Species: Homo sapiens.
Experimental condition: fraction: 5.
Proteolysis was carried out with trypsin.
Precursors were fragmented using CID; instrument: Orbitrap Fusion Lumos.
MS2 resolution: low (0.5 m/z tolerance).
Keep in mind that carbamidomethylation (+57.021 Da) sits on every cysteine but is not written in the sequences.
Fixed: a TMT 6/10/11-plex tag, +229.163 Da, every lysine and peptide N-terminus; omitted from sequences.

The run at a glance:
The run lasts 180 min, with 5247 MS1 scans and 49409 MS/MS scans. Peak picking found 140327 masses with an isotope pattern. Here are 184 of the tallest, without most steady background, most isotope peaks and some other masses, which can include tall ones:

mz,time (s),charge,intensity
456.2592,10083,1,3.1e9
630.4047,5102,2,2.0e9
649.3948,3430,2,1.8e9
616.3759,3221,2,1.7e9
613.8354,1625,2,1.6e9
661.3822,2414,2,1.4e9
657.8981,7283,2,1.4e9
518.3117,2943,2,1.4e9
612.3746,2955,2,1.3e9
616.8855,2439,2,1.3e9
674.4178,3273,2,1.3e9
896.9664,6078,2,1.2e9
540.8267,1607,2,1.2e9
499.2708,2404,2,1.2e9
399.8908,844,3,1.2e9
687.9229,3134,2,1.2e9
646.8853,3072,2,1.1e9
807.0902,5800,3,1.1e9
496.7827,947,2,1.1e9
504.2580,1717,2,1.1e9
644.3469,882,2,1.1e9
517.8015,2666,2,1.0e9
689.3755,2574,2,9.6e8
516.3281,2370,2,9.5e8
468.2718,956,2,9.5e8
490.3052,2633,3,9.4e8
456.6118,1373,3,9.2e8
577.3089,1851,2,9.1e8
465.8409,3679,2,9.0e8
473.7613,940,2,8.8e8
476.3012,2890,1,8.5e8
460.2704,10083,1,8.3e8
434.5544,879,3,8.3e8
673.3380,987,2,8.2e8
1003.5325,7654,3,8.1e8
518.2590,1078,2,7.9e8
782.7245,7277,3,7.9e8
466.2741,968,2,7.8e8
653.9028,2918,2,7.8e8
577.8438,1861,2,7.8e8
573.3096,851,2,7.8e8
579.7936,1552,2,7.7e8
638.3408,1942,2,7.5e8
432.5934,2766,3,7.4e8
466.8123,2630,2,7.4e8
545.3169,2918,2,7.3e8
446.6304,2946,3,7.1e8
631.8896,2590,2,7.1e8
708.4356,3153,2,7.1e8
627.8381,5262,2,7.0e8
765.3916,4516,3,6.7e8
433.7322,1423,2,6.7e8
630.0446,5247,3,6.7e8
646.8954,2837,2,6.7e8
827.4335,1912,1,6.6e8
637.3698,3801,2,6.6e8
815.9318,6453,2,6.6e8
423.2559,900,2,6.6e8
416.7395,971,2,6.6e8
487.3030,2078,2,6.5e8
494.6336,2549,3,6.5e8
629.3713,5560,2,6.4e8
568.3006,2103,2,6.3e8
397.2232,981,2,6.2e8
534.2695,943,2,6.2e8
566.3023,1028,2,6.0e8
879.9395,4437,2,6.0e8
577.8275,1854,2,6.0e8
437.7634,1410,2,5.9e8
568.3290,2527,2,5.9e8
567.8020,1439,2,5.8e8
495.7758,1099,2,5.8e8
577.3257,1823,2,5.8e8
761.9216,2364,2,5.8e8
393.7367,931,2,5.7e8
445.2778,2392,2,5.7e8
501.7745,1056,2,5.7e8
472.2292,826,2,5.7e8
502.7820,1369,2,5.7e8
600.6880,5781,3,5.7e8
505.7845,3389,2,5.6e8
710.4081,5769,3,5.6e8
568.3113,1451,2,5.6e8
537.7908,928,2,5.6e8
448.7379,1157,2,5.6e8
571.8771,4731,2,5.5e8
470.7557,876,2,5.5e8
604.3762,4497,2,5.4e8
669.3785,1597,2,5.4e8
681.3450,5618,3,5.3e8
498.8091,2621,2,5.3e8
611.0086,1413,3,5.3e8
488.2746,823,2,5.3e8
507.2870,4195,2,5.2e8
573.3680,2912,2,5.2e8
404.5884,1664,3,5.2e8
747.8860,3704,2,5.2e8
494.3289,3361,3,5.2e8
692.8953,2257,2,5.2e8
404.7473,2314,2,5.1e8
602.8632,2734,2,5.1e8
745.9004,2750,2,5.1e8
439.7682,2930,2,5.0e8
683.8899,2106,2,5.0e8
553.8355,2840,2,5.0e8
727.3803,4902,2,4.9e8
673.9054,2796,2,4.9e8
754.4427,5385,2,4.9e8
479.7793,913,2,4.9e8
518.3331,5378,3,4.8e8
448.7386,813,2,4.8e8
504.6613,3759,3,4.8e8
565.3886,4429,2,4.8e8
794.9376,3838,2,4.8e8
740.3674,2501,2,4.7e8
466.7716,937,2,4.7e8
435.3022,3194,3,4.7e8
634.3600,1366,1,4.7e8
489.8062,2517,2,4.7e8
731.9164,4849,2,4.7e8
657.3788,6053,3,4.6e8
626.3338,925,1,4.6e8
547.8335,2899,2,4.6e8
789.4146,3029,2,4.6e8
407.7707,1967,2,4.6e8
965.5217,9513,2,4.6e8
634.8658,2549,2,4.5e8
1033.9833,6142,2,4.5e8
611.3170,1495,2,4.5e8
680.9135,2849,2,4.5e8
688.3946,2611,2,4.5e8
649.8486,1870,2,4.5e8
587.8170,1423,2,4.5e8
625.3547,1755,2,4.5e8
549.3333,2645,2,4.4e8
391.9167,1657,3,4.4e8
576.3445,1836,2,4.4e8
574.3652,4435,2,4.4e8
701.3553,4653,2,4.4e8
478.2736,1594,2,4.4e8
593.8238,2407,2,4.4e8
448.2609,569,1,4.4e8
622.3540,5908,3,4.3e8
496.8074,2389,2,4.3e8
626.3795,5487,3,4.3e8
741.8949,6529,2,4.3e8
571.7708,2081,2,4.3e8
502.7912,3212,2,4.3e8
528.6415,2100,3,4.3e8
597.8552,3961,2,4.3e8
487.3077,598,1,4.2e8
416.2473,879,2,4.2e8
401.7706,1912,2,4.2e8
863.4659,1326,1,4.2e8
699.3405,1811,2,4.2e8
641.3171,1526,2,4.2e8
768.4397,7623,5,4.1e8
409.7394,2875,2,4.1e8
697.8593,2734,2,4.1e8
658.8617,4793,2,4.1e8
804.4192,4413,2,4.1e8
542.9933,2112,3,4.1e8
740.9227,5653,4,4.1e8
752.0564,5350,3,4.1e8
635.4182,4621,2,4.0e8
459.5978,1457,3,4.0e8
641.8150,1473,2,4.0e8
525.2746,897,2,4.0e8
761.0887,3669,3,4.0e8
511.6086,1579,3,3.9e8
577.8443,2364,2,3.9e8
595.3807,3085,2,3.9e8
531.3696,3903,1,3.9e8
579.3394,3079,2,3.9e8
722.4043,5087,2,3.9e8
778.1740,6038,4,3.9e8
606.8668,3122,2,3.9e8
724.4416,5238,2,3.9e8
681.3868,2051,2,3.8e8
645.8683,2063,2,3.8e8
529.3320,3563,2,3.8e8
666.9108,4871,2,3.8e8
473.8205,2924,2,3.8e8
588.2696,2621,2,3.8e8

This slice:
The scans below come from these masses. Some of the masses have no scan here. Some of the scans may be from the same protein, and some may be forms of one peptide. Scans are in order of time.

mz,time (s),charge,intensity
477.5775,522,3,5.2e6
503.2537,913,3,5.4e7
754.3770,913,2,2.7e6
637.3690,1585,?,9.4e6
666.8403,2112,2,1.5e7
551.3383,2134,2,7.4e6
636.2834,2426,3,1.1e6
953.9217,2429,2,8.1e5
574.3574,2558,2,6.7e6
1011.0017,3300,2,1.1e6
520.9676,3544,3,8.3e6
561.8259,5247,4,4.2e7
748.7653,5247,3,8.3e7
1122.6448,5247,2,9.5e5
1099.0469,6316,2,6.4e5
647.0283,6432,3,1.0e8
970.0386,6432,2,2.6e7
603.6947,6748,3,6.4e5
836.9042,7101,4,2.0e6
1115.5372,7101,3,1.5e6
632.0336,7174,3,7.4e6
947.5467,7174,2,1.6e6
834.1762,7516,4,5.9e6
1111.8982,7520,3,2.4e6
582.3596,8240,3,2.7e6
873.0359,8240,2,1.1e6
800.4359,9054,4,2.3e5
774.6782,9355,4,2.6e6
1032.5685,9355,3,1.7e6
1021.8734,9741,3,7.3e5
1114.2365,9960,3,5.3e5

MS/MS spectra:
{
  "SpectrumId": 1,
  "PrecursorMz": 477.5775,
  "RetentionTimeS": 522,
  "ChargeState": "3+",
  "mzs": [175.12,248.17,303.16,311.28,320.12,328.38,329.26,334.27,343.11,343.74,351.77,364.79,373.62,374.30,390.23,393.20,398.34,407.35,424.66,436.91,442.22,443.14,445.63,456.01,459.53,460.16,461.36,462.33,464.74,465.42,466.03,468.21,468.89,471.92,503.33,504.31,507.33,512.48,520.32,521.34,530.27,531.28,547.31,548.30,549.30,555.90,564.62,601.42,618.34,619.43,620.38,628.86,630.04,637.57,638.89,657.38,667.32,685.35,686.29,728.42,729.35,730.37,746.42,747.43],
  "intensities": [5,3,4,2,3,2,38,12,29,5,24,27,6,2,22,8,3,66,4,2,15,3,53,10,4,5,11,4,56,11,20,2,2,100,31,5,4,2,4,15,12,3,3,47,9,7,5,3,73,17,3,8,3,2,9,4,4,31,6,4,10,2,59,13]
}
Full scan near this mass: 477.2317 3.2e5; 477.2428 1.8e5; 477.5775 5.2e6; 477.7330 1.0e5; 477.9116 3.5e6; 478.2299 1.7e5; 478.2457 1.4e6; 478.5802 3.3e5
Assignment: SGSSHQDLSQR (99%)
From: Ribose-phosphate pyrophosphokinase 2 (PRPS2, P11908)
Assigned peaks: y1 (175.12), y2 (303.16), y3 (390.23), y4 (503.33), y5 (618.34), y6 (746.42), y7++ (442.22), b2 (374.30), b3 (461.36), b4 (548.30), b5 (685.35), b5++ (343.11), b6++ (407.35), b7++ (464.74), b8++ (521.34), b10++ (628.86), y6-H2O (728.42), y6-NH3 (729.35), y6-H2O++ (364.79), b4-H2O (530.27), b5-H2O (667.32), b5-H2O++ (334.27), precursor-H2O+++ (471.92), b3 isotope (462.33), y4 isotope (504.31), b4-H2O isotope (531.28), b4 isotope (549.30), y5 isotope (619.43), b5 isotope (686.29), y6-NH3 isotope (730.37), y6 isotope (747.43)

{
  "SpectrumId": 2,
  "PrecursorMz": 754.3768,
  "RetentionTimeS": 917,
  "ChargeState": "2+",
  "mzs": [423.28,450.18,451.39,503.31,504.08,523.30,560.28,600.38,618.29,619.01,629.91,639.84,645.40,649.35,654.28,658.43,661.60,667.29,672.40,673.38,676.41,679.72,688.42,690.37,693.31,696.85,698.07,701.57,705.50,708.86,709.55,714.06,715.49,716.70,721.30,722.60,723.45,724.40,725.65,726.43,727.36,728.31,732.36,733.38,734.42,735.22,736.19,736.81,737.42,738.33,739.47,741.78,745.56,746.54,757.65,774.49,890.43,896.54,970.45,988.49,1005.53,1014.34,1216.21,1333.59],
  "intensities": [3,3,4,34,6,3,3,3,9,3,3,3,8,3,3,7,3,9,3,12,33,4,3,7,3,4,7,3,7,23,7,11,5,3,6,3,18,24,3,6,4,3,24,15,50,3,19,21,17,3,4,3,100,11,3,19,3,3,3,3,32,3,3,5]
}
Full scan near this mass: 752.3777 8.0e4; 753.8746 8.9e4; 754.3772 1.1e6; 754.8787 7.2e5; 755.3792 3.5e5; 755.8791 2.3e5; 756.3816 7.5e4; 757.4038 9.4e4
Assignment: GTCADRDNLTR (99%)
From: Caspase-6 (CASP6, P55212)
Assigned peaks: y4 (503.31), y5 (618.29), y6 (774.49), b5 (734.42), b6 (890.43), b7 (1005.53), b10 (1333.59), b10++ (667.29), y5-H2O (600.38), b7-NH3 (988.49), precursor-H2O++ (745.56), b5 isotope (735.22)

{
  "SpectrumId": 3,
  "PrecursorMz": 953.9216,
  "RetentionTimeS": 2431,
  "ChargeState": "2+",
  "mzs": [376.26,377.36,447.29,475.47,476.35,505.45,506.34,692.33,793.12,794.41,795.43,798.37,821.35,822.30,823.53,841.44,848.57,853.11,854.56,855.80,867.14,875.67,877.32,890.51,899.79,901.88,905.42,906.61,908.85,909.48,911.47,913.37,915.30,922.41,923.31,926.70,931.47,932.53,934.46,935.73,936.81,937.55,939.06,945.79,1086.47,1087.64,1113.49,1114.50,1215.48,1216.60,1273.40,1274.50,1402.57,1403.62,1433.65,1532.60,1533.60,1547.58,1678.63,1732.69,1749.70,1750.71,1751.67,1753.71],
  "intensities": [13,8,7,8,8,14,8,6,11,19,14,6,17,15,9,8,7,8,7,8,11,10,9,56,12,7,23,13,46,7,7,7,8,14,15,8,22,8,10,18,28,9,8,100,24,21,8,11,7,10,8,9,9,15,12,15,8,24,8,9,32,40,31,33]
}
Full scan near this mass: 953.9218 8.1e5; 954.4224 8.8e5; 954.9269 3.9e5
Assignment: MNGCEEYCEEK (98%)
From: Tyrosine-protein phosphatase non-receptor type 13 (PTPN13, Q12923)
Assigned peaks: y1 (376.26), y2 (505.45), y4 (794.41), y6 (1086.47), y7 (1215.48), b4 (692.33), b5 (821.35), b7 (1113.49), b8 (1273.40), b9 (1402.57), a2 (447.29), a6 (922.41), precursor-NH3++ (945.79), y6 isotope (1087.64)

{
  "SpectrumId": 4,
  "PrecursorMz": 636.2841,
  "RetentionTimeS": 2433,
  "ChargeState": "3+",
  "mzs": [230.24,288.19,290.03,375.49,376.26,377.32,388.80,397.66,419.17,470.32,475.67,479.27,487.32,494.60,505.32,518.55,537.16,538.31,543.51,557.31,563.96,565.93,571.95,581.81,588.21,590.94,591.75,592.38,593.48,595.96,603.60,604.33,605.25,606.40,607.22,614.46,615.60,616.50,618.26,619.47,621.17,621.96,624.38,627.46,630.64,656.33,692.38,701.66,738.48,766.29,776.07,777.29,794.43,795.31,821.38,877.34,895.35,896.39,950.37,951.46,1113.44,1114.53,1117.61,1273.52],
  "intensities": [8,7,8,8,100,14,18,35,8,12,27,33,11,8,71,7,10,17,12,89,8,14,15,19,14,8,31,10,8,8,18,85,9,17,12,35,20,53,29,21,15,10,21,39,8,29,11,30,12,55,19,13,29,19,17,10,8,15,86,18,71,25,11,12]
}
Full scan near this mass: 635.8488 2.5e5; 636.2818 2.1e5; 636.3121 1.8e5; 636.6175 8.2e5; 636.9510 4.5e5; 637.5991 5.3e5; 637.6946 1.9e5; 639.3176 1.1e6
The same neutral mass as scan 3, in a different charge state and at about the same time. The peaks in common include scan 3's b4, b5, b7, b8, y1, y2 and y4.
Assignment: MNGCEEYCEEK (99%)
From: Tyrosine-protein phosphatase non-receptor type 13 (PTPN13, Q12923)
Assigned peaks: y1 (376.26), y2 (505.32), y4 (794.43), y4++ (397.66), y5++ (479.27), b4 (692.38), b5 (821.38), b6 (950.37), b6++ (475.67), b7 (1113.44), b7++ (557.31), b8 (1273.52), b9++ (701.66), b10++ (766.29), y2-H2O (487.32), y5-H2O++ (470.32), precursor-H2O+++ (630.64), y1 isotope (377.32), y4 isotope (795.31), b6 isotope (951.46), b7 isotope (1114.53)

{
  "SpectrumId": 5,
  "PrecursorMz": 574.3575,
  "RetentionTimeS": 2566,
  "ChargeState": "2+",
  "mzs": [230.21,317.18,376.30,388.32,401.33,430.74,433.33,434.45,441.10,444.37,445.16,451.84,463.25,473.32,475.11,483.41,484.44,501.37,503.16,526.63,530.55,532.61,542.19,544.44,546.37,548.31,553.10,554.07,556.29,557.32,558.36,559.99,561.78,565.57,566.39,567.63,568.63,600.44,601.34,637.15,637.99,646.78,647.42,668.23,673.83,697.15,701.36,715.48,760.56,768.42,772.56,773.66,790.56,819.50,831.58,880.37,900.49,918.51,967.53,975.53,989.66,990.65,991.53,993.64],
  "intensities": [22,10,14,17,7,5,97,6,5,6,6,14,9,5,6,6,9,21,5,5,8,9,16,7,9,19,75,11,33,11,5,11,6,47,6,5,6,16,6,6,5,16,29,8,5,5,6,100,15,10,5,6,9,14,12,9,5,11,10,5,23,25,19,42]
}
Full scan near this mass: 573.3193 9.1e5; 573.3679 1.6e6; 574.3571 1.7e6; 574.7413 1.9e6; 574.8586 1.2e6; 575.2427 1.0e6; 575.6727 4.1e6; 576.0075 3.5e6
Assignment: SALVDGK (99%)
From: Non-selective voltage-gated ion channel VDAC2 (VDAC2, P45880) (or a close relative)
Assigned peaks: y1 (376.30), y2 (433.33), y3 (548.31), y4 (647.42), y5 (760.56), y6 (831.58), b1 (317.18), b2 (388.32), b3 (501.37), b4 (600.44), b5 (715.48), b6 (772.56), b3-H2O (483.41), a3 (473.32), precursor-H2O++ (565.57), y2 isotope (434.45), b4 isotope (601.34)

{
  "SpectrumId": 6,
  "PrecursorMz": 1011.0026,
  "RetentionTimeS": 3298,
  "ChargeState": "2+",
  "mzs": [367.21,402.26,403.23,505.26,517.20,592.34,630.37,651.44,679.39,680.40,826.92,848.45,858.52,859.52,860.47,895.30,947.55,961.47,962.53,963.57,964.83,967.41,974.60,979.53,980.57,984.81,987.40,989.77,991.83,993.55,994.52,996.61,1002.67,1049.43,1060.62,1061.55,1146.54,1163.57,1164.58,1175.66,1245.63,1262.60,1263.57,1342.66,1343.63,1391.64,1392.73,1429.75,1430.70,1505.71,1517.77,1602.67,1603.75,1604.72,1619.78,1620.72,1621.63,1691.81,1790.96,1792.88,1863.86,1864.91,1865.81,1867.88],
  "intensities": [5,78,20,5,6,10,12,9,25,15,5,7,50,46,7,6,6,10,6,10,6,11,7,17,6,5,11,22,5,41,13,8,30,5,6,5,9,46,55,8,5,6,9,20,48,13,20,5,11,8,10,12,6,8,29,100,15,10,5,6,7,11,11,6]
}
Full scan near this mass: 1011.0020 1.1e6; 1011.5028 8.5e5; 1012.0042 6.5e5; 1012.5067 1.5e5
Assignment: TSSSSPANSDVEIDGIGR (99%)
From: Zinc finger C3H1 domain-containing protein (ZFC3H1, O60293)
Assigned peaks: y4 (402.26), y5 (517.20), y6 (630.37), y8 (858.52), y10 (1060.62), y13 (1342.66), y14 (1429.75), b3 (505.26), b4 (592.34), b5 (679.39), b8 (961.47), b10 (1163.57), b11 (1262.60), b12 (1391.64), b14 (1619.78), b10-NH3 (1146.54), b14-NH3 (1602.67), a5 (651.44), y4 isotope (403.23), b8 isotope (962.53)

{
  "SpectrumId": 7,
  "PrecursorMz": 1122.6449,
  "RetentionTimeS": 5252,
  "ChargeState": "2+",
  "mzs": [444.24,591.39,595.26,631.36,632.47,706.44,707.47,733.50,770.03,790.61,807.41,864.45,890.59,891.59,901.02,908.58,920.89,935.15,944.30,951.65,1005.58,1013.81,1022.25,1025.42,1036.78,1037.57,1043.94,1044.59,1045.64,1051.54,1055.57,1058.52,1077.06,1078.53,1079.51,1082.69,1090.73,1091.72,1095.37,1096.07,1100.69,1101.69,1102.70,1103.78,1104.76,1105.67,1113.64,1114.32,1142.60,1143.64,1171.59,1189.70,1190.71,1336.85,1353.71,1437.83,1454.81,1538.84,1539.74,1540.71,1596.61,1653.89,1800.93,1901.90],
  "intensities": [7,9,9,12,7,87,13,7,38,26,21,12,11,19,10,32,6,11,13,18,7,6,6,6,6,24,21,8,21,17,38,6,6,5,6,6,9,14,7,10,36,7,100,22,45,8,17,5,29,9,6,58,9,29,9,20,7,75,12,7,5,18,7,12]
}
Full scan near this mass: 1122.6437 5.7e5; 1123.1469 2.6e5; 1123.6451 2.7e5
Assignment: LTFDTTFSPNTGKK (99%)
From: Non-selective voltage-gated ion channel VDAC2 (VDAC2, P45880)
Assigned peaks: y2 (733.50), y3 (790.61), y4 (891.59), y5 (1005.58), y6 (1102.70), y7 (1189.70), y7++ (595.26), y8 (1336.85), y9 (1437.83), y10 (1538.84), y10++ (770.03), y11 (1653.89), y12 (1800.93), y12++ (901.02), y13 (1901.90), y13++ (951.65), b2 (444.24), b3 (591.39), b4 (706.44), b5 (807.41), b6 (908.58), b7 (1055.57), b8 (1142.60), b10 (1353.71), b11 (1454.81), b13++ (935.15), y7-H2O (1171.59), b6-H2O (890.59), b7-H2O (1037.57), precursor-H2O++ (1113.64), b4 isotope (707.47), y6 isotope (1103.78), b8 isotope (1143.64), y7 isotope (1190.71), y10 isotope (1539.74)

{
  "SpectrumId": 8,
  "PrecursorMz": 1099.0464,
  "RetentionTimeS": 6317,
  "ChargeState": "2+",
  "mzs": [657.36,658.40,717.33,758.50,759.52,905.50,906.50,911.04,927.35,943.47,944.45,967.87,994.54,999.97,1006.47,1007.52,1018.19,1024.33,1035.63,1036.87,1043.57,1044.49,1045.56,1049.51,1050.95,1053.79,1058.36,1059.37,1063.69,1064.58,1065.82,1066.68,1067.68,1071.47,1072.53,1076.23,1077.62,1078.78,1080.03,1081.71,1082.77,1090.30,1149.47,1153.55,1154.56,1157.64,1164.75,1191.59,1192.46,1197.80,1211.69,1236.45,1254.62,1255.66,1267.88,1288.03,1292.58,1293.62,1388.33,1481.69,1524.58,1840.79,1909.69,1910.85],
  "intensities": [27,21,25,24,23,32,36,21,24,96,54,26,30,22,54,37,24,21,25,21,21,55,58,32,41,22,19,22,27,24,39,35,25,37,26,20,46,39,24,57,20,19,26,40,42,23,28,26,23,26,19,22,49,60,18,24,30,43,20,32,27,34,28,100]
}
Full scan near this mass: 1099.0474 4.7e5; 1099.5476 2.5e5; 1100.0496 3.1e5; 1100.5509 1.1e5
Assignment: QASQNFTFTPEWGADLR (90%)
From: Asparaginyl-tRNA synthetase (NARS2, Q96I59)
Assigned peaks: y6 (717.33), y8 (943.47), y9 (1044.49), y10 (1191.59), y11 (1292.58), b5 (758.50), b6 (905.50), b7 (1006.47), b8 (1153.55), b9 (1254.62), precursor-H2O++ (1090.30), y8 isotope (944.45), b7 isotope (1007.52), y10 isotope (1192.46)

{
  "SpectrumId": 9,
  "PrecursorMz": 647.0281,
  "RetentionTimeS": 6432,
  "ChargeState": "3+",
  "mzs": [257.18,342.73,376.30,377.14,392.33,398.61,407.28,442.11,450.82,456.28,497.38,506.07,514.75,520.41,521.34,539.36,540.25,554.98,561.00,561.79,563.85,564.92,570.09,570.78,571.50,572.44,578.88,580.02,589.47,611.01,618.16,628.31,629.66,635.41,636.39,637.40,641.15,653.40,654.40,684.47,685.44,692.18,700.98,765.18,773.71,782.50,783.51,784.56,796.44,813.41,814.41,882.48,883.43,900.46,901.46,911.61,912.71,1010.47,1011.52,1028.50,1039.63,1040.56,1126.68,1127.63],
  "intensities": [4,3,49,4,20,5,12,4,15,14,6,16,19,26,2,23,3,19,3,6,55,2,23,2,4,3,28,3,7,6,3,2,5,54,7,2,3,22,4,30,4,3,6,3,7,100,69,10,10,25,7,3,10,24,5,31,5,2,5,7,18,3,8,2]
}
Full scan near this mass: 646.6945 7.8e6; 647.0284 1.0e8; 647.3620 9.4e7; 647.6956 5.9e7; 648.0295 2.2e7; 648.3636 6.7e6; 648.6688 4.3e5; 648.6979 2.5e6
Assignment: LLDLVQQSCNYK (99%)
From: NHP2-like protein 1 (SNU13, P55769)
Assigned peaks: y1 (376.30), y2 (539.36), y3 (653.40), y4 (813.41), y4++ (407.28), y5 (900.46), y5++ (450.82), y6 (1028.50), y6++ (514.75), y7++ (578.88), y8++ (628.31), b3 (571.50), b4 (684.47), b5++ (392.33), b6 (911.61), b7 (1039.63), b7++ (520.41), b8 (1126.68), b8++ (563.85), b10++ (700.98), b11++ (782.50), y3-H2O (635.41), y4-NH3 (796.44), y5-H2O (882.48), y5-NH3 (883.43), y6-H2O (1010.47), y6-NH3 (1011.52), b8-H2O++ (554.98), b2 or b6++ (456.28), y1 isotope (377.14), y2 isotope (540.25), y3 isotope (654.40), b4 isotope (685.44), y4 isotope (814.41), y5 isotope (901.46), b6 isotope (912.71), b7 isotope (1040.56), b8 isotope (1127.63)

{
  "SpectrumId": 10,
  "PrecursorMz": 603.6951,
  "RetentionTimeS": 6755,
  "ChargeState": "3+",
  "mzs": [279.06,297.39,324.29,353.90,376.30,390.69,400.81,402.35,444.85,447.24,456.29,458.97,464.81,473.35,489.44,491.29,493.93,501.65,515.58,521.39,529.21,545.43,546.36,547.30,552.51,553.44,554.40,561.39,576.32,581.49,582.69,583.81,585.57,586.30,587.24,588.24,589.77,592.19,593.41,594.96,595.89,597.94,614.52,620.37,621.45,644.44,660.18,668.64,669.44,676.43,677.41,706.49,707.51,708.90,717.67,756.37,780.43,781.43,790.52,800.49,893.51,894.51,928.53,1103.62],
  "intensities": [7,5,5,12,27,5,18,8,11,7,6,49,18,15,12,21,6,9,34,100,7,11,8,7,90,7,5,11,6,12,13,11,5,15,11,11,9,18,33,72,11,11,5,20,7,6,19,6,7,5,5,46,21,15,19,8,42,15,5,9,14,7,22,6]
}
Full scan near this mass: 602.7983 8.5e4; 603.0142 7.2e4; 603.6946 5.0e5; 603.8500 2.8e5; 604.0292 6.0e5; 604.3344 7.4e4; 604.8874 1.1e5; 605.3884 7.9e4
Assignment: ILHLPLLCEDK (99%)
From: NHP2-like protein 1 (SNU13, P55769)
Assigned peaks: y1 (376.30), y2 (491.29), y3 (620.37), y4 (780.43), y4++ (390.69), y5 (893.51), y5++ (447.24), y7 (1103.62), y7++ (552.51), y9++ (677.41), b2 (456.29), b3 (593.41), b3++ (297.39), b4 (706.49), b4++ (353.90), b5++ (402.35), b6++ (458.97), b7++ (515.58), b9++ (660.18), b10++ (717.67), y2-H2O (473.35), precursor-H2O+++ (597.94), y3 isotope (621.45), b4 isotope (707.51), y4 isotope (781.43), y5 isotope (894.51)

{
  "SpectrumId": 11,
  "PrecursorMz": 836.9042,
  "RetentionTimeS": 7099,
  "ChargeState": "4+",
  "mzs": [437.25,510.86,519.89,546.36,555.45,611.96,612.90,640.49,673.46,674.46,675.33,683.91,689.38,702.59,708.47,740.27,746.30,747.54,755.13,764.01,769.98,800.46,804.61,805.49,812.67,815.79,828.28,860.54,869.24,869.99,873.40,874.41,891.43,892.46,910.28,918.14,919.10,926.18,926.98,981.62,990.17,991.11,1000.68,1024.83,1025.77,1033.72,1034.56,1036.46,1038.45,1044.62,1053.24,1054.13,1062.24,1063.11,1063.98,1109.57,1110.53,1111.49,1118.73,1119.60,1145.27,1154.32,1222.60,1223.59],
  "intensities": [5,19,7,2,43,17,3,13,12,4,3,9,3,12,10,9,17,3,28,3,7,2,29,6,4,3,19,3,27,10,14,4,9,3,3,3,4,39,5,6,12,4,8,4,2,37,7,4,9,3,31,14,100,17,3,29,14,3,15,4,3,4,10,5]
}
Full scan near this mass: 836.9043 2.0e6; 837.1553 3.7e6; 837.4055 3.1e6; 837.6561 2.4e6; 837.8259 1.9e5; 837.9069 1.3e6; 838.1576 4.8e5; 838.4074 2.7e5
Assignment: CIGDESFALGSQNEVYCLDDFYRK (99%)
From: Filamin-binding LIM protein 1 (FBLIM1, Q8WUP2)
Assigned peaks: y8++ (673.46), y9++ (755.13), y12++ (926.18), y13++ (990.17), y14++ (1033.72), y15++ (1062.24), y15+++ (708.47), y16++ (1118.73), y16+++ (746.30), y17++ (1154.32), b6 (891.43), b7 (1038.45), b8 (1109.57), b8++ (555.45), b9 (1222.60), b10++ (640.49), b15++ (919.10), b16++ (1000.68), y15-H2O++ (1053.24), b6-H2O (873.40), y10++ or b5 (804.61), y11++ or b14++ (869.24), b6-H2O isotope (874.41), b6 isotope (892.46), b8 isotope (1110.53), b9 isotope (1223.59)

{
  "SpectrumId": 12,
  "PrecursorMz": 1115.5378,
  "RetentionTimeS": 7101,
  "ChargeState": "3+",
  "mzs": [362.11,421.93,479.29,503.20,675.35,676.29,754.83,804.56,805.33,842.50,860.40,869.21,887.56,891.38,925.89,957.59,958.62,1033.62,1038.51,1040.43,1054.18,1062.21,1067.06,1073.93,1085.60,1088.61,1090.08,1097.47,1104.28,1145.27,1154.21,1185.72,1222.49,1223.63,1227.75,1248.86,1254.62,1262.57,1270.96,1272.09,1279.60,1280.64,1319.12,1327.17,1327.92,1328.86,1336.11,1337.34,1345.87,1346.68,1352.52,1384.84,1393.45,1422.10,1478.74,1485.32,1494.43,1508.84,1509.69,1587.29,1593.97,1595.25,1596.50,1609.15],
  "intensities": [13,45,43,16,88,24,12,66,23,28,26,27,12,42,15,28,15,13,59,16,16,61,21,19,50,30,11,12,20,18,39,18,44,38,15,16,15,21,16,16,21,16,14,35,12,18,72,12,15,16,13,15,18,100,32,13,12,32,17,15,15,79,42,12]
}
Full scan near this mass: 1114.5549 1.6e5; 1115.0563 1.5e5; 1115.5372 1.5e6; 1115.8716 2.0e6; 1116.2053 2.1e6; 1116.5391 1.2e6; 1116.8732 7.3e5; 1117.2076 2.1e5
The same neutral mass as scan 11, at another charge and at about the same time. The peaks in common include scan 11's b6, b7, b9, y9++, y12++, y14++, y15++ and y17++.
Assignment: CIGDESFALGSQNEVYCLDDFYRK (99%)
From: Filamin-binding LIM protein 1 (FBLIM1, Q8WUP2)
Assigned peaks: y4 (842.50), y4++ (421.93), y5 (957.59), y5++ (479.29), y9 (1508.84), y9++ (754.83), y12++ (925.89), y14++ (1033.62), y15++ (1062.21), y17++ (1154.21), y18++ (1227.75), y20++ (1336.11), y21++ (1393.45), y22++ (1422.10), b2 (503.20), b4 (675.35), b6 (891.38), b7 (1038.51), b9 (1222.49), b10 (1279.60), b23++ (1485.32), y17-H2O++ (1145.27), b14-H2O++ (860.40), y11++ or b14++ (869.21), y7 or b19-H2O++ (1185.72), b4 isotope (676.29), y5 isotope (958.62), b9 isotope (1223.63), b10 isotope (1280.64), y9 isotope (1509.69)

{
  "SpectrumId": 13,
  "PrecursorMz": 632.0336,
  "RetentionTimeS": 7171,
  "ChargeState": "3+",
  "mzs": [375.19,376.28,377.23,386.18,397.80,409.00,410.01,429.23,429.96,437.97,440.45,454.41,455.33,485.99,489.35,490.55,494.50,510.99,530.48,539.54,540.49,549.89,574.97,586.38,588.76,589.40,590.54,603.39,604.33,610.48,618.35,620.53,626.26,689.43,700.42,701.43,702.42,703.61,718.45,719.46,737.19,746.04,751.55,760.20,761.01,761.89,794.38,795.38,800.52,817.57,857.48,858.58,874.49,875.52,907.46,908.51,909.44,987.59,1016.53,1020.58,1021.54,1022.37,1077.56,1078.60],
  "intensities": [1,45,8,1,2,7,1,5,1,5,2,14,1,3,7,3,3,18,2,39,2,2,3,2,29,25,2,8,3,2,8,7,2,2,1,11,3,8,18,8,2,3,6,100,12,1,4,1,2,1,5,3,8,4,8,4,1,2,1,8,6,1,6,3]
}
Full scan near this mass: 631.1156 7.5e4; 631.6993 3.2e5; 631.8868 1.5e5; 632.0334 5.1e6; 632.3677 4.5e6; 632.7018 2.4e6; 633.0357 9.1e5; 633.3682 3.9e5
Assignment: YLQCILGVDNIK (99%)
From: Asparaginyl-tRNA synthetase (NARS2, Q96I59)
Assigned peaks: y1 (376.28), y2 (489.35), y3 (603.39), y4 (718.45), y6 (874.49), y6++ (437.97), y7 (987.59), y7++ (494.50), b4 (794.38), b5 (907.46), b5++ (454.41), b6 (1020.58), b6++ (510.99), b7 (1077.56), b7++ (539.54), b8++ (588.76), b11++ (760.20), y3-NH3 (586.38), y4-NH3 (701.43), y6-NH3 (857.48), y1 isotope (377.23), y3 isotope (604.33), y4-NH3 isotope (702.42), y4 isotope (719.46), b4 isotope (795.38), y6-NH3 isotope (858.58), y6 isotope (875.52), b5 isotope (908.51), b6 isotope (1021.54), b7 isotope (1078.60)

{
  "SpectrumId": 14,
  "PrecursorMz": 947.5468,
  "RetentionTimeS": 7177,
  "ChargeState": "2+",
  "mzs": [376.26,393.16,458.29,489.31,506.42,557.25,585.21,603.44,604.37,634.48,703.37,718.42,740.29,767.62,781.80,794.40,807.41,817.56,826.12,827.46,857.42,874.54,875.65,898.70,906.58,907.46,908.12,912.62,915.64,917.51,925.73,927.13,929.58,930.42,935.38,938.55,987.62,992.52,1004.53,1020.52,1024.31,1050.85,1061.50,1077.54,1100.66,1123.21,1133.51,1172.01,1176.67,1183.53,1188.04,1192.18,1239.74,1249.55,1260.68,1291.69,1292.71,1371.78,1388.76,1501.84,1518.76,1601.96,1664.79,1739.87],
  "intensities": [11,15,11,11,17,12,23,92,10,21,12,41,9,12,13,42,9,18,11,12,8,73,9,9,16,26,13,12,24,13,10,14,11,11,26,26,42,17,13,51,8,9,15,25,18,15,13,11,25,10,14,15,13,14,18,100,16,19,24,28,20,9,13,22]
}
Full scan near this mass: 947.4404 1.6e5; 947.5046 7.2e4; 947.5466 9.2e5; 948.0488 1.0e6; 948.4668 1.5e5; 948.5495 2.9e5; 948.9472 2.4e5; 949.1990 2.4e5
Same neutral mass as scan 13, at another charge and at about the same time. Recurring here: that scan's b6, b7, y1, y2, y3, y4, y6 and y7.
Assignment: YLQCILGVDNIK (99%)
From: Asparaginyl-tRNA synthetase (NARS2, Q96I59)
Assigned peaks: y1 (376.26), y2 (489.31), y3 (603.44), y4 (718.42), y5 (817.56), y6 (874.54), y7 (987.62), y8 (1100.66), y9 (1260.68), y10 (1388.76), y11 (1501.84), b1 (393.16), b2 (506.42), b3 (634.48), b4 (794.40), b5 (907.46), b6 (1020.52), b7 (1077.54), b8 (1176.67), b9 (1291.69), b11 (1518.76), y10-NH3 (1371.78), precursor-H2O++ (938.55), y3 isotope (604.37), y6 isotope (875.65), b9 isotope (1292.71)

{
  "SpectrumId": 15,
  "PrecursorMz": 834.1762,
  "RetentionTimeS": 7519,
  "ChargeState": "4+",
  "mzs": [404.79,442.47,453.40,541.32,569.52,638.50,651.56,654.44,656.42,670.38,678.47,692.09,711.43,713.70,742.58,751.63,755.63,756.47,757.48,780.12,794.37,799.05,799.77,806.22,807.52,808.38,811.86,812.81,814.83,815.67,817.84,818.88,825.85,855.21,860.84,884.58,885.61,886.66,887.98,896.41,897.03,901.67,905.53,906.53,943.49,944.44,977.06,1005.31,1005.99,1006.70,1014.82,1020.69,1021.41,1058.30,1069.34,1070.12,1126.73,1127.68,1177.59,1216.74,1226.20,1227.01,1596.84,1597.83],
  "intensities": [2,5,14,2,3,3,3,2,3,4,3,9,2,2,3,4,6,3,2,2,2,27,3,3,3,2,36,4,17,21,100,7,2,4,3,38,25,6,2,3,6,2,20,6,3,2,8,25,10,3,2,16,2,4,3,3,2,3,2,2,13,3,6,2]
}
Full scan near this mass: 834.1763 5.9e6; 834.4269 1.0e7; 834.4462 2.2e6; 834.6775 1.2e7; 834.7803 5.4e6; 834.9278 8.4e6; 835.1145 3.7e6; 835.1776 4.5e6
Assignment: ILLSVEPTDQGCYPLNNHLFCKPC (90%)
From: Filamin-binding LIM protein 1 (FBLIM1, Q8WUP2)
Assigned peaks: y11++ (814.83), y12++ (896.41), y14++ (1005.31), y15++ (1069.34), y18+++ (817.84), b3 (569.52), b4 (656.42), b5 (755.63), b6 (884.58), b11++ (692.09), b22+++ (1020.69), b4-H2O (638.50), b16-H2O++ (1006.70), y18-H2O+++ or y18-NH3+++ (811.86), b5 isotope (756.47), b6 isotope (885.61)

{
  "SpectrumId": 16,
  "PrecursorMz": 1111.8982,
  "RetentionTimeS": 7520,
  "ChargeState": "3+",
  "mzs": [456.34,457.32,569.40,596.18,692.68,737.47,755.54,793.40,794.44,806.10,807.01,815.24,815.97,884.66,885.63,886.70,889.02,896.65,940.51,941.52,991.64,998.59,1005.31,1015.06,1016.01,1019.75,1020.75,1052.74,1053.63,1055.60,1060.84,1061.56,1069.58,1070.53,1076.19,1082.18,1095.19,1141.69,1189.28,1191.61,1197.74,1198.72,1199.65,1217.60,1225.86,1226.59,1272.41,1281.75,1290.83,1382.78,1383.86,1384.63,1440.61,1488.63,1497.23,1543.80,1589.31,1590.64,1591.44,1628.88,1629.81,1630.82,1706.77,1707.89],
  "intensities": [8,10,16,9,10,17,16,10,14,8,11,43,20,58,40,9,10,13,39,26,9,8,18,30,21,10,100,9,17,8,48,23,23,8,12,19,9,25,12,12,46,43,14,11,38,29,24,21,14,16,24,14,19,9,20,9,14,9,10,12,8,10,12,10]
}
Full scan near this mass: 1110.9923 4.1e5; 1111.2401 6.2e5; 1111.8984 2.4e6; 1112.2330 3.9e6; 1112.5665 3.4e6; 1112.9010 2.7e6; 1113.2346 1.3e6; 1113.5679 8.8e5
Same neutral mass as scan 15, at another charge and at about the same time. Shared peaks include scan 15's b3, b5, b6, y11++, y12++ and y14++.
Assignment: ILLSVEPTDQGCYPLNNHLFCKPC (99%)
From: Filamin-binding LIM protein 1 (FBLIM1, Q8WUP2)
Assigned peaks: y4 (793.40), y5 (940.51), y6 (1053.63), y11 (1628.88), y11++ (815.24), y12++ (896.65), y14++ (1005.31), y18++ (1225.86), b2 (456.34), b3 (569.40), b5 (755.54), b6 (884.66), b11 (1382.78), y11-H2O++ (806.10), b5-H2O (737.47), b9 or b19++ (1197.74), b6 isotope (885.63), y5 isotope (941.52), y11 isotope (1629.81)

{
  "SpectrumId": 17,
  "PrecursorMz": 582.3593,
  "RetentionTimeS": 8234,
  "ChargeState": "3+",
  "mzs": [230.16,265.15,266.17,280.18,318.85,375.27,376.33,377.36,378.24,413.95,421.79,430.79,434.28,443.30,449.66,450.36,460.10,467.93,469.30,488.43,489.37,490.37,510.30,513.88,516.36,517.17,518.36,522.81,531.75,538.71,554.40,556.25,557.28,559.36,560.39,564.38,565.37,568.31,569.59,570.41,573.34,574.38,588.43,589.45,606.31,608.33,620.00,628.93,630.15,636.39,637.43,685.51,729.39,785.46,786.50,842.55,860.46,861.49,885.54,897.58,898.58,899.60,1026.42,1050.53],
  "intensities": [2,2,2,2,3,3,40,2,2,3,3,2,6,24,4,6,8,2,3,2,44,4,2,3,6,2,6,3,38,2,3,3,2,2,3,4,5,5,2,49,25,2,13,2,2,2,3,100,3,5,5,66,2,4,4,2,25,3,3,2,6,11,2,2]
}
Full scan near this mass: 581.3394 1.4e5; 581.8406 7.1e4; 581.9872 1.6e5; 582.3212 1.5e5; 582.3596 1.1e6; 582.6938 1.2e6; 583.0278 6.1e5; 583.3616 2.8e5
Assignment: ALDMSLPSLVLK (90%)
From: Tyrosine-protein phosphatase non-receptor type 13 (PTPN13, Q12923)
Assigned peaks: y1 (376.33), y2 (489.37), y3 (588.43), y6 (885.54), y6++ (443.30), b6 (860.46), b6++ (430.79), b8++ (522.81), b10++ (628.93), b11++ (685.51), y3-H2O or b9-H2O++ (570.41), y1 isotope (377.36), y2 isotope (490.37), y3 isotope (589.45), b6 isotope (861.49)

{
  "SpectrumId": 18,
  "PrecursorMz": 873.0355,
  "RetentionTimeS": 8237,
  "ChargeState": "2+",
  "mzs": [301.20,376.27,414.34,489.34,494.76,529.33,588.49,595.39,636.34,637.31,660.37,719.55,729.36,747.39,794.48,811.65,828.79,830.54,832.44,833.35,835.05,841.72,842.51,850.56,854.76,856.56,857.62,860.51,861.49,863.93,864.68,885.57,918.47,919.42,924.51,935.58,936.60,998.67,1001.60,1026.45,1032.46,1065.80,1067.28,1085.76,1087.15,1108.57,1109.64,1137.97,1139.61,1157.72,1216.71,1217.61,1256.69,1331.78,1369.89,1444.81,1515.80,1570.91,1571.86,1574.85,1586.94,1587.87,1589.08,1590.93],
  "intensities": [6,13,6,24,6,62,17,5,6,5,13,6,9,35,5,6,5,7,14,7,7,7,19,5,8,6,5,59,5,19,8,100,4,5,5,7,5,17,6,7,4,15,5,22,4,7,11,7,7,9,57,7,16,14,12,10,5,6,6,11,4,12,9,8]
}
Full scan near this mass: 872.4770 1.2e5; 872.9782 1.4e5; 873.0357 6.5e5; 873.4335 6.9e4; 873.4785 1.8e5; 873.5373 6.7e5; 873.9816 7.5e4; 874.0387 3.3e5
The same neutral mass as scan 17, at another charge and at about the same time. Recurring here: scan 17's b6, y1, y2, y3 and y6.
Assignment: ALDMSLPSLVLK (99%)
From: Tyrosine-protein phosphatase non-receptor type 13 (PTPN13, Q12923)
Assigned peaks: y1 (376.27), y2 (489.34), y3 (588.49), y6 (885.57), y7 (998.67), y8 (1085.76), y9 (1216.71), y10 (1331.78), y11 (1444.81), b1 (301.20), b2 (414.34), b3 (529.33), b4 (660.37), b5 (747.39), b6 (860.51), b9 (1157.72), b10 (1256.69), b11 (1369.89), b5-H2O (729.36), b6-H2O (842.51), b8-H2O (1026.45), b9-H2O (1139.61), a6 (832.44), precursor-H2O++ (863.93), b6 isotope (861.49), y9 isotope (1217.61)

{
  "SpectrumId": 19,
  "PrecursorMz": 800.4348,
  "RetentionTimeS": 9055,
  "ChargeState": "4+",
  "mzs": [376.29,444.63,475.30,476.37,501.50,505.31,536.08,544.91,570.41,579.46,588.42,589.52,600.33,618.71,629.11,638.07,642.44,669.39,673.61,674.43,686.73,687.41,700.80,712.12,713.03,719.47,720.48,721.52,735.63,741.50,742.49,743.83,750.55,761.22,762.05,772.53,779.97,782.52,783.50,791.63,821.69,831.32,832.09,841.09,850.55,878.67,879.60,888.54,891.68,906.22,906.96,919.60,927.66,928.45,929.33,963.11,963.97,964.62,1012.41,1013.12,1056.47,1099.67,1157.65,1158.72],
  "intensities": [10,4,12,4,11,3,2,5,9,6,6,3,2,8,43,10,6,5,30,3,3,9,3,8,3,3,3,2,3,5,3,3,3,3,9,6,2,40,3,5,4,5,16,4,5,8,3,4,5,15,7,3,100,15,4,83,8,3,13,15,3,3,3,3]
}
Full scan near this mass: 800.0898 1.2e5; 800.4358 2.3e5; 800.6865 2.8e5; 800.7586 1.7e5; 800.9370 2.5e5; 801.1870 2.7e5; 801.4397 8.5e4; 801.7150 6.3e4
Assignment: LDLGIFISSVAPGGPADLDGCLKPGDR (90%)
From: Tyrosine-protein phosphatase non-receptor type 13 (PTPN13, Q12923)
Assigned peaks: y14++ (850.55), y16++ (927.66), y16+++ (618.71), y17++ (963.11), y18++ (1012.41), y20++ (1099.67), b5 (741.50), b6 (888.54), b7++ (501.50), b10++ (638.07), b11++ (673.61), b9-H2O (1157.65), b5 isotope (742.49), b9-H2O isotope (1158.72)

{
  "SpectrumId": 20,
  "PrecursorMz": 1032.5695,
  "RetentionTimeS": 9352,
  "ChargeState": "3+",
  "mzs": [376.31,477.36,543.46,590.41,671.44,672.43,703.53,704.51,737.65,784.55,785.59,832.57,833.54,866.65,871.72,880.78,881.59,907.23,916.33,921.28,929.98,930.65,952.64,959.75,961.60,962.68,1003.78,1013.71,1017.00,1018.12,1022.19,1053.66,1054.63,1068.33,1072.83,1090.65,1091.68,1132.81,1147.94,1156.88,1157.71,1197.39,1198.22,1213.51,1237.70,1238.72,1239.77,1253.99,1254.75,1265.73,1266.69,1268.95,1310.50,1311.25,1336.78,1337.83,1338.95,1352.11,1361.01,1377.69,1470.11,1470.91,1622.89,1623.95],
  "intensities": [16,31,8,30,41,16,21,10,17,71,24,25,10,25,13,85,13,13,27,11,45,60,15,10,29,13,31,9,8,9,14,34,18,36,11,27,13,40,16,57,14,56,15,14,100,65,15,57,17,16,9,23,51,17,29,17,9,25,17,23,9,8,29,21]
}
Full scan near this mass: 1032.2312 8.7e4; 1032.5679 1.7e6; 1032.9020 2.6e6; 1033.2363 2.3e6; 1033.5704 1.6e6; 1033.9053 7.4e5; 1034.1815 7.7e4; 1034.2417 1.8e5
Assignment: LTVQLPATPDEIDHVFEEELLTK (99%)
From: Protein mono-ADP-ribosyltransferase PARP14 (PARP14, Q460N5)
Assigned peaks: y1 (376.31), y2 (477.36), y3 (590.41), y4 (703.53), y5 (832.57), y6 (961.60), y7 (1090.65), y8 (1237.70), y9 (1336.78), y10++ (737.65), y13++ (916.33), y15++ (1022.19), y16++ (1072.83), y18++ (1156.88), y19++ (1213.51), b3 (543.46), b4 (671.44), b5 (784.55), b7 (952.64), b8 (1053.66), b10 (1265.73), b13 (1622.89), b14++ (880.78), b15++ (929.98), b16++ (1003.78), b17++ (1068.33), b18++ (1132.81), b19++ (1197.39), b20++ (1253.99), b21++ (1310.50), b22++ (1361.01), b14-H2O++ (871.72), y22++ or b11-NH3 (1377.69), b4 isotope (672.43), y4 isotope (704.51), b5 isotope (785.59), y5 isotope (833.54), y6 isotope (962.68), b8 isotope (1054.63), y7 isotope (1091.68), y8 isotope (1238.72), b10 isotope (1266.69), y9 isotope (1337.83), b13 isotope (1623.95)

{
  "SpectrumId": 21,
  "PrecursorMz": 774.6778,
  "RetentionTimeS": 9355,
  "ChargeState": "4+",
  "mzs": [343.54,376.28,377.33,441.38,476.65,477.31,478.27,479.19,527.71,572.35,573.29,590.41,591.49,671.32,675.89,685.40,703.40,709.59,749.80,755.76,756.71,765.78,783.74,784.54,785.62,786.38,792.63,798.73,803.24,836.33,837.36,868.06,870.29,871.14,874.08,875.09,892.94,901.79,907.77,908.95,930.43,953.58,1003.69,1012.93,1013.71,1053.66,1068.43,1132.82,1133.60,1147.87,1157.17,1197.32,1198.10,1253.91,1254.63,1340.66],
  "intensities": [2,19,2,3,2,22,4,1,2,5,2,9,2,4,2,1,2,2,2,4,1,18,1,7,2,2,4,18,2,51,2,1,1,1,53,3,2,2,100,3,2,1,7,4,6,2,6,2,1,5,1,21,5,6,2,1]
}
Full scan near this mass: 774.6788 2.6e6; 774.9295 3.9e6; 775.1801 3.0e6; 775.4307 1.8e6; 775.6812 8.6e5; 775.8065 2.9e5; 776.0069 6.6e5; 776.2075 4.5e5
Same neutral mass as scan 20, in a different charge state and at about the same time. The peaks in common include that scan's b4, b5, b16++, b19++, b20++, y1, y2 and y3.
Assignment: LTVQLPATPDEIDHVFEEELLTK (99%)
From: Protein mono-ADP-ribosyltransferase PARP14 (PARP14, Q460N5)
Assigned peaks: y1 (376.28), y2 (477.31), y3 (590.41), b4 (671.32), b5 (784.54), b16++ (1003.69), b19++ (1197.32), b20++ (1253.91), y3-H2O (572.35), y18-H2O+++ or y18-NH3+++ (765.78), y1 isotope (377.33), y2 isotope (478.27), y3-H2O isotope (573.29), y3 isotope (591.49), b5 isotope (785.62)

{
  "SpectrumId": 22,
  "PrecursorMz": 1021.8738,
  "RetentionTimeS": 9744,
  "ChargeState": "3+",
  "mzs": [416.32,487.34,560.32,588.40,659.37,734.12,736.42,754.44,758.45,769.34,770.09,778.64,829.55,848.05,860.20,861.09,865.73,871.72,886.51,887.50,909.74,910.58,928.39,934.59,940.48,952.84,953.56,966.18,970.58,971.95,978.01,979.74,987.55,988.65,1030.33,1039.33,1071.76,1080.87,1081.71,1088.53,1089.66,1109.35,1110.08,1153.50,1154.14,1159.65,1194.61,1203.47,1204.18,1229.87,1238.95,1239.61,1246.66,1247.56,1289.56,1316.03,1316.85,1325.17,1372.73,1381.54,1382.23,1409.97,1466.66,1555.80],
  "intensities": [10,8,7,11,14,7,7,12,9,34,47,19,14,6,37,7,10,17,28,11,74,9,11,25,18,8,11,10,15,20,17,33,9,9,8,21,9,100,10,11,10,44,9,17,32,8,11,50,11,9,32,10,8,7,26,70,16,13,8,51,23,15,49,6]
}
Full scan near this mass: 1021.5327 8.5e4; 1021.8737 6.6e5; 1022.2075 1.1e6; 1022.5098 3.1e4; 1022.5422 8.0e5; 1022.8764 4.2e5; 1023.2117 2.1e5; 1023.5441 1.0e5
Assignment: SGDAPLTVNELGTAYVSATTGAVATALGLN (99%)
From: Sideroflexin-1 (SFXN1, Q9H9B4)
Assigned peaks: y4 (416.32), y5 (487.34), y6 (588.40), y7 (659.37), y8 (758.45), y9 (829.55), y10 (886.51), y11 (987.55), y12 (1088.53), y13 (1159.65), y14 (1246.66), b4 (560.32), b8 (970.58), b14 (1555.80), b14++ (778.64), b15++ (860.20), b16++ (909.74), b19++ (1039.33), b22++ (1153.50), b23++ (1203.47), b24++ (1238.95), b25++ (1289.56), b26++ (1325.17), b27++ (1381.54), b28++ (1409.97), b29++ (1466.66), b18-H2O++ (979.74), b19-H2O++ (1030.33), b20-H2O++ (1080.87), b21-H2O++ (1109.35), b24-H2O++ (1229.87), b26-H2O++ (1316.03), y10 isotope (887.50), y14 isotope (1247.56)

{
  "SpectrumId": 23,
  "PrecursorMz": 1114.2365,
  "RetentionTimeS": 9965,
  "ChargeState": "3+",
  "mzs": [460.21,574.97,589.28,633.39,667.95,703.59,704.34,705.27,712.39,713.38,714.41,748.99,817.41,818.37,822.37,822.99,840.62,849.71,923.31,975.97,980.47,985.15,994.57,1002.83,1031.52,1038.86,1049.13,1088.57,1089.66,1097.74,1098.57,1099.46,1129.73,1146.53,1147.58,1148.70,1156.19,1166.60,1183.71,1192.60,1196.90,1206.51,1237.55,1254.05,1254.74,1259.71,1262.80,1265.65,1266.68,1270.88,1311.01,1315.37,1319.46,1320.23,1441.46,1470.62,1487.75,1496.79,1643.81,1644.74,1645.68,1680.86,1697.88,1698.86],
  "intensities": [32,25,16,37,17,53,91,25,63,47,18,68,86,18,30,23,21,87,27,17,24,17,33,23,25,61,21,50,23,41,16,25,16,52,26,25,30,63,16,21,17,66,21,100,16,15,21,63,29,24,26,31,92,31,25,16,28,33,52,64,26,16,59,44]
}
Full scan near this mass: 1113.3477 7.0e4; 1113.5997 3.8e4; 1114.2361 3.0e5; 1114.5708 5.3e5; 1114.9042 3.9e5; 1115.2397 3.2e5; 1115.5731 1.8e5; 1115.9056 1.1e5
Assignment: DGGPGVGPNSVVCAFPIDLLDTLIDEGVER (99%)
From: Macrophage-stimulating protein receptor (MST1R, Q04912)
Assigned peaks: y4 (460.21), y5 (589.28), y6 (704.34), y7 (817.41), y9 (1031.52), y10 (1146.53), y11 (1259.71), y13 (1487.75), y15 (1697.88), y15++ (849.71), y16++ (923.31), y18++ (1038.86), y24++ (1315.37), b6 (712.39), b9 (980.47), b11 (1166.60), b12 (1265.65), b14 (1496.79), b15 (1643.81), b15++ (822.37), b18++ (985.15), b22++ (1206.51), b23++ (1262.80), b24++ (1319.46), b26++ (1441.46), y15-NH3 (1680.86), y15-H2O++ (840.62), b18-H2O++ (975.97), y28++ or y13-NH3 (1470.62), y6 isotope (705.27), y7 isotope (818.37), y10 isotope (1147.58), b12 isotope (1266.68), b15 isotope (1644.74), y15 isotope (1698.86)

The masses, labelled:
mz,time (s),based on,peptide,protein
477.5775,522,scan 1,SGSSHQDLSQR,PRPS2
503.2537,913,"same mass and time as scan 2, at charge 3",GTCADRDNLTR,CASP6
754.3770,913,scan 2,GTCADRDNLTR,CASP6
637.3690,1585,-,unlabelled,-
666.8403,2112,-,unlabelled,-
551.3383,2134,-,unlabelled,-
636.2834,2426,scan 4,MNGCEEYCEEK,PTPN13
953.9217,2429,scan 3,MNGCEEYCEEK,PTPN13
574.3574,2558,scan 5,SALVDGK,VDAC2 (or a close relative)
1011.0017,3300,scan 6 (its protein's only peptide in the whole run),TSSSSPANSDVEIDGIGR,ZFC3H1 (rests on one peptide)
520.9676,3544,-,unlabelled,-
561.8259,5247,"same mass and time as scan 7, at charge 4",LTFDTTFSPNTGKK,VDAC2
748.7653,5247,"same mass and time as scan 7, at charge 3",LTFDTTFSPNTGKK,VDAC2
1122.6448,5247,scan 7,LTFDTTFSPNTGKK,VDAC2
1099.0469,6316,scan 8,QASQNFTFTPEWGADLR,NARS2
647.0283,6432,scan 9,LLDLVQQSCNYK,SNU13
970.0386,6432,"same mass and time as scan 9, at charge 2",LLDLVQQSCNYK,SNU13
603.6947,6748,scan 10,ILHLPLLCEDK,SNU13
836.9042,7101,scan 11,CIGDESFALGSQNEVYCLDDFYRK,FBLIM1
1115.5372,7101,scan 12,CIGDESFALGSQNEVYCLDDFYRK,FBLIM1
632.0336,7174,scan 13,YLQCILGVDNIK,NARS2
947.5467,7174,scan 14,YLQCILGVDNIK,NARS2
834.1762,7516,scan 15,ILLSVEPTDQGCYPLNNHLFCKPC,FBLIM1
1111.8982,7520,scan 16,ILLSVEPTDQGCYPLNNHLFCKPC,FBLIM1
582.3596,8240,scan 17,ALDMSLPSLVLK,PTPN13
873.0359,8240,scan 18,ALDMSLPSLVLK,PTPN13
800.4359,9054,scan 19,LDLGIFISSVAPGGPADLDGCLKPGDR,PTPN13
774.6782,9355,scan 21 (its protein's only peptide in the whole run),LTVQLPATPDEIDHVFEEELLTK,PARP14 (rests on one peptide)
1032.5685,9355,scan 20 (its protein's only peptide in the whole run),LTVQLPATPDEIDHVFEEELLTK,PARP14 (rests on one peptide)
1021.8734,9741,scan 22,SGDAPLTVNELGTAYVSATTGAVATALGLN,SFXN1
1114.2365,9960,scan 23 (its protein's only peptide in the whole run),DGGPGVGPNSVVCAFPIDLLDTLIDEGVER,MST1R (rests on one peptide)

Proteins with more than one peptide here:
- Scans 3, 4, 17, 18 and 19: 3 peptides of Tyrosine-protein phosphatase non-receptor type 13 (PTPN13, Q12923). These scans cover residues 1117-1143, 1950-1961 and 2119-2129 of its 2485 residues.
- Scans 5 and 7: 2 peptides of Non-selective voltage-gated ion channel VDAC2 (VDAC2, P45880). These scans cover residues 108-121 and 271-277 of its 294 residues. 1 of the peptides could also come from a close relative.
- Scans 8, 13 and 14: 2 peptides of Asparaginyl-tRNA synthetase (NARS2, Q96I59). These scans cover residues 332-348 and 452-463 of its 477 residues.
- Scans 9 and 10: 2 peptides of NHP2-like protein 1 (SNU13, P55769). These scans cover residues 22-33 and 66-76 of its 128 residues.
- Scans 11, 12, 15 and 16: 2 peptides of Filamin-binding LIM protein 1 (FBLIM1, Q8WUP2). These scans cover residues 275-298 and 340-363 of its 373 residues.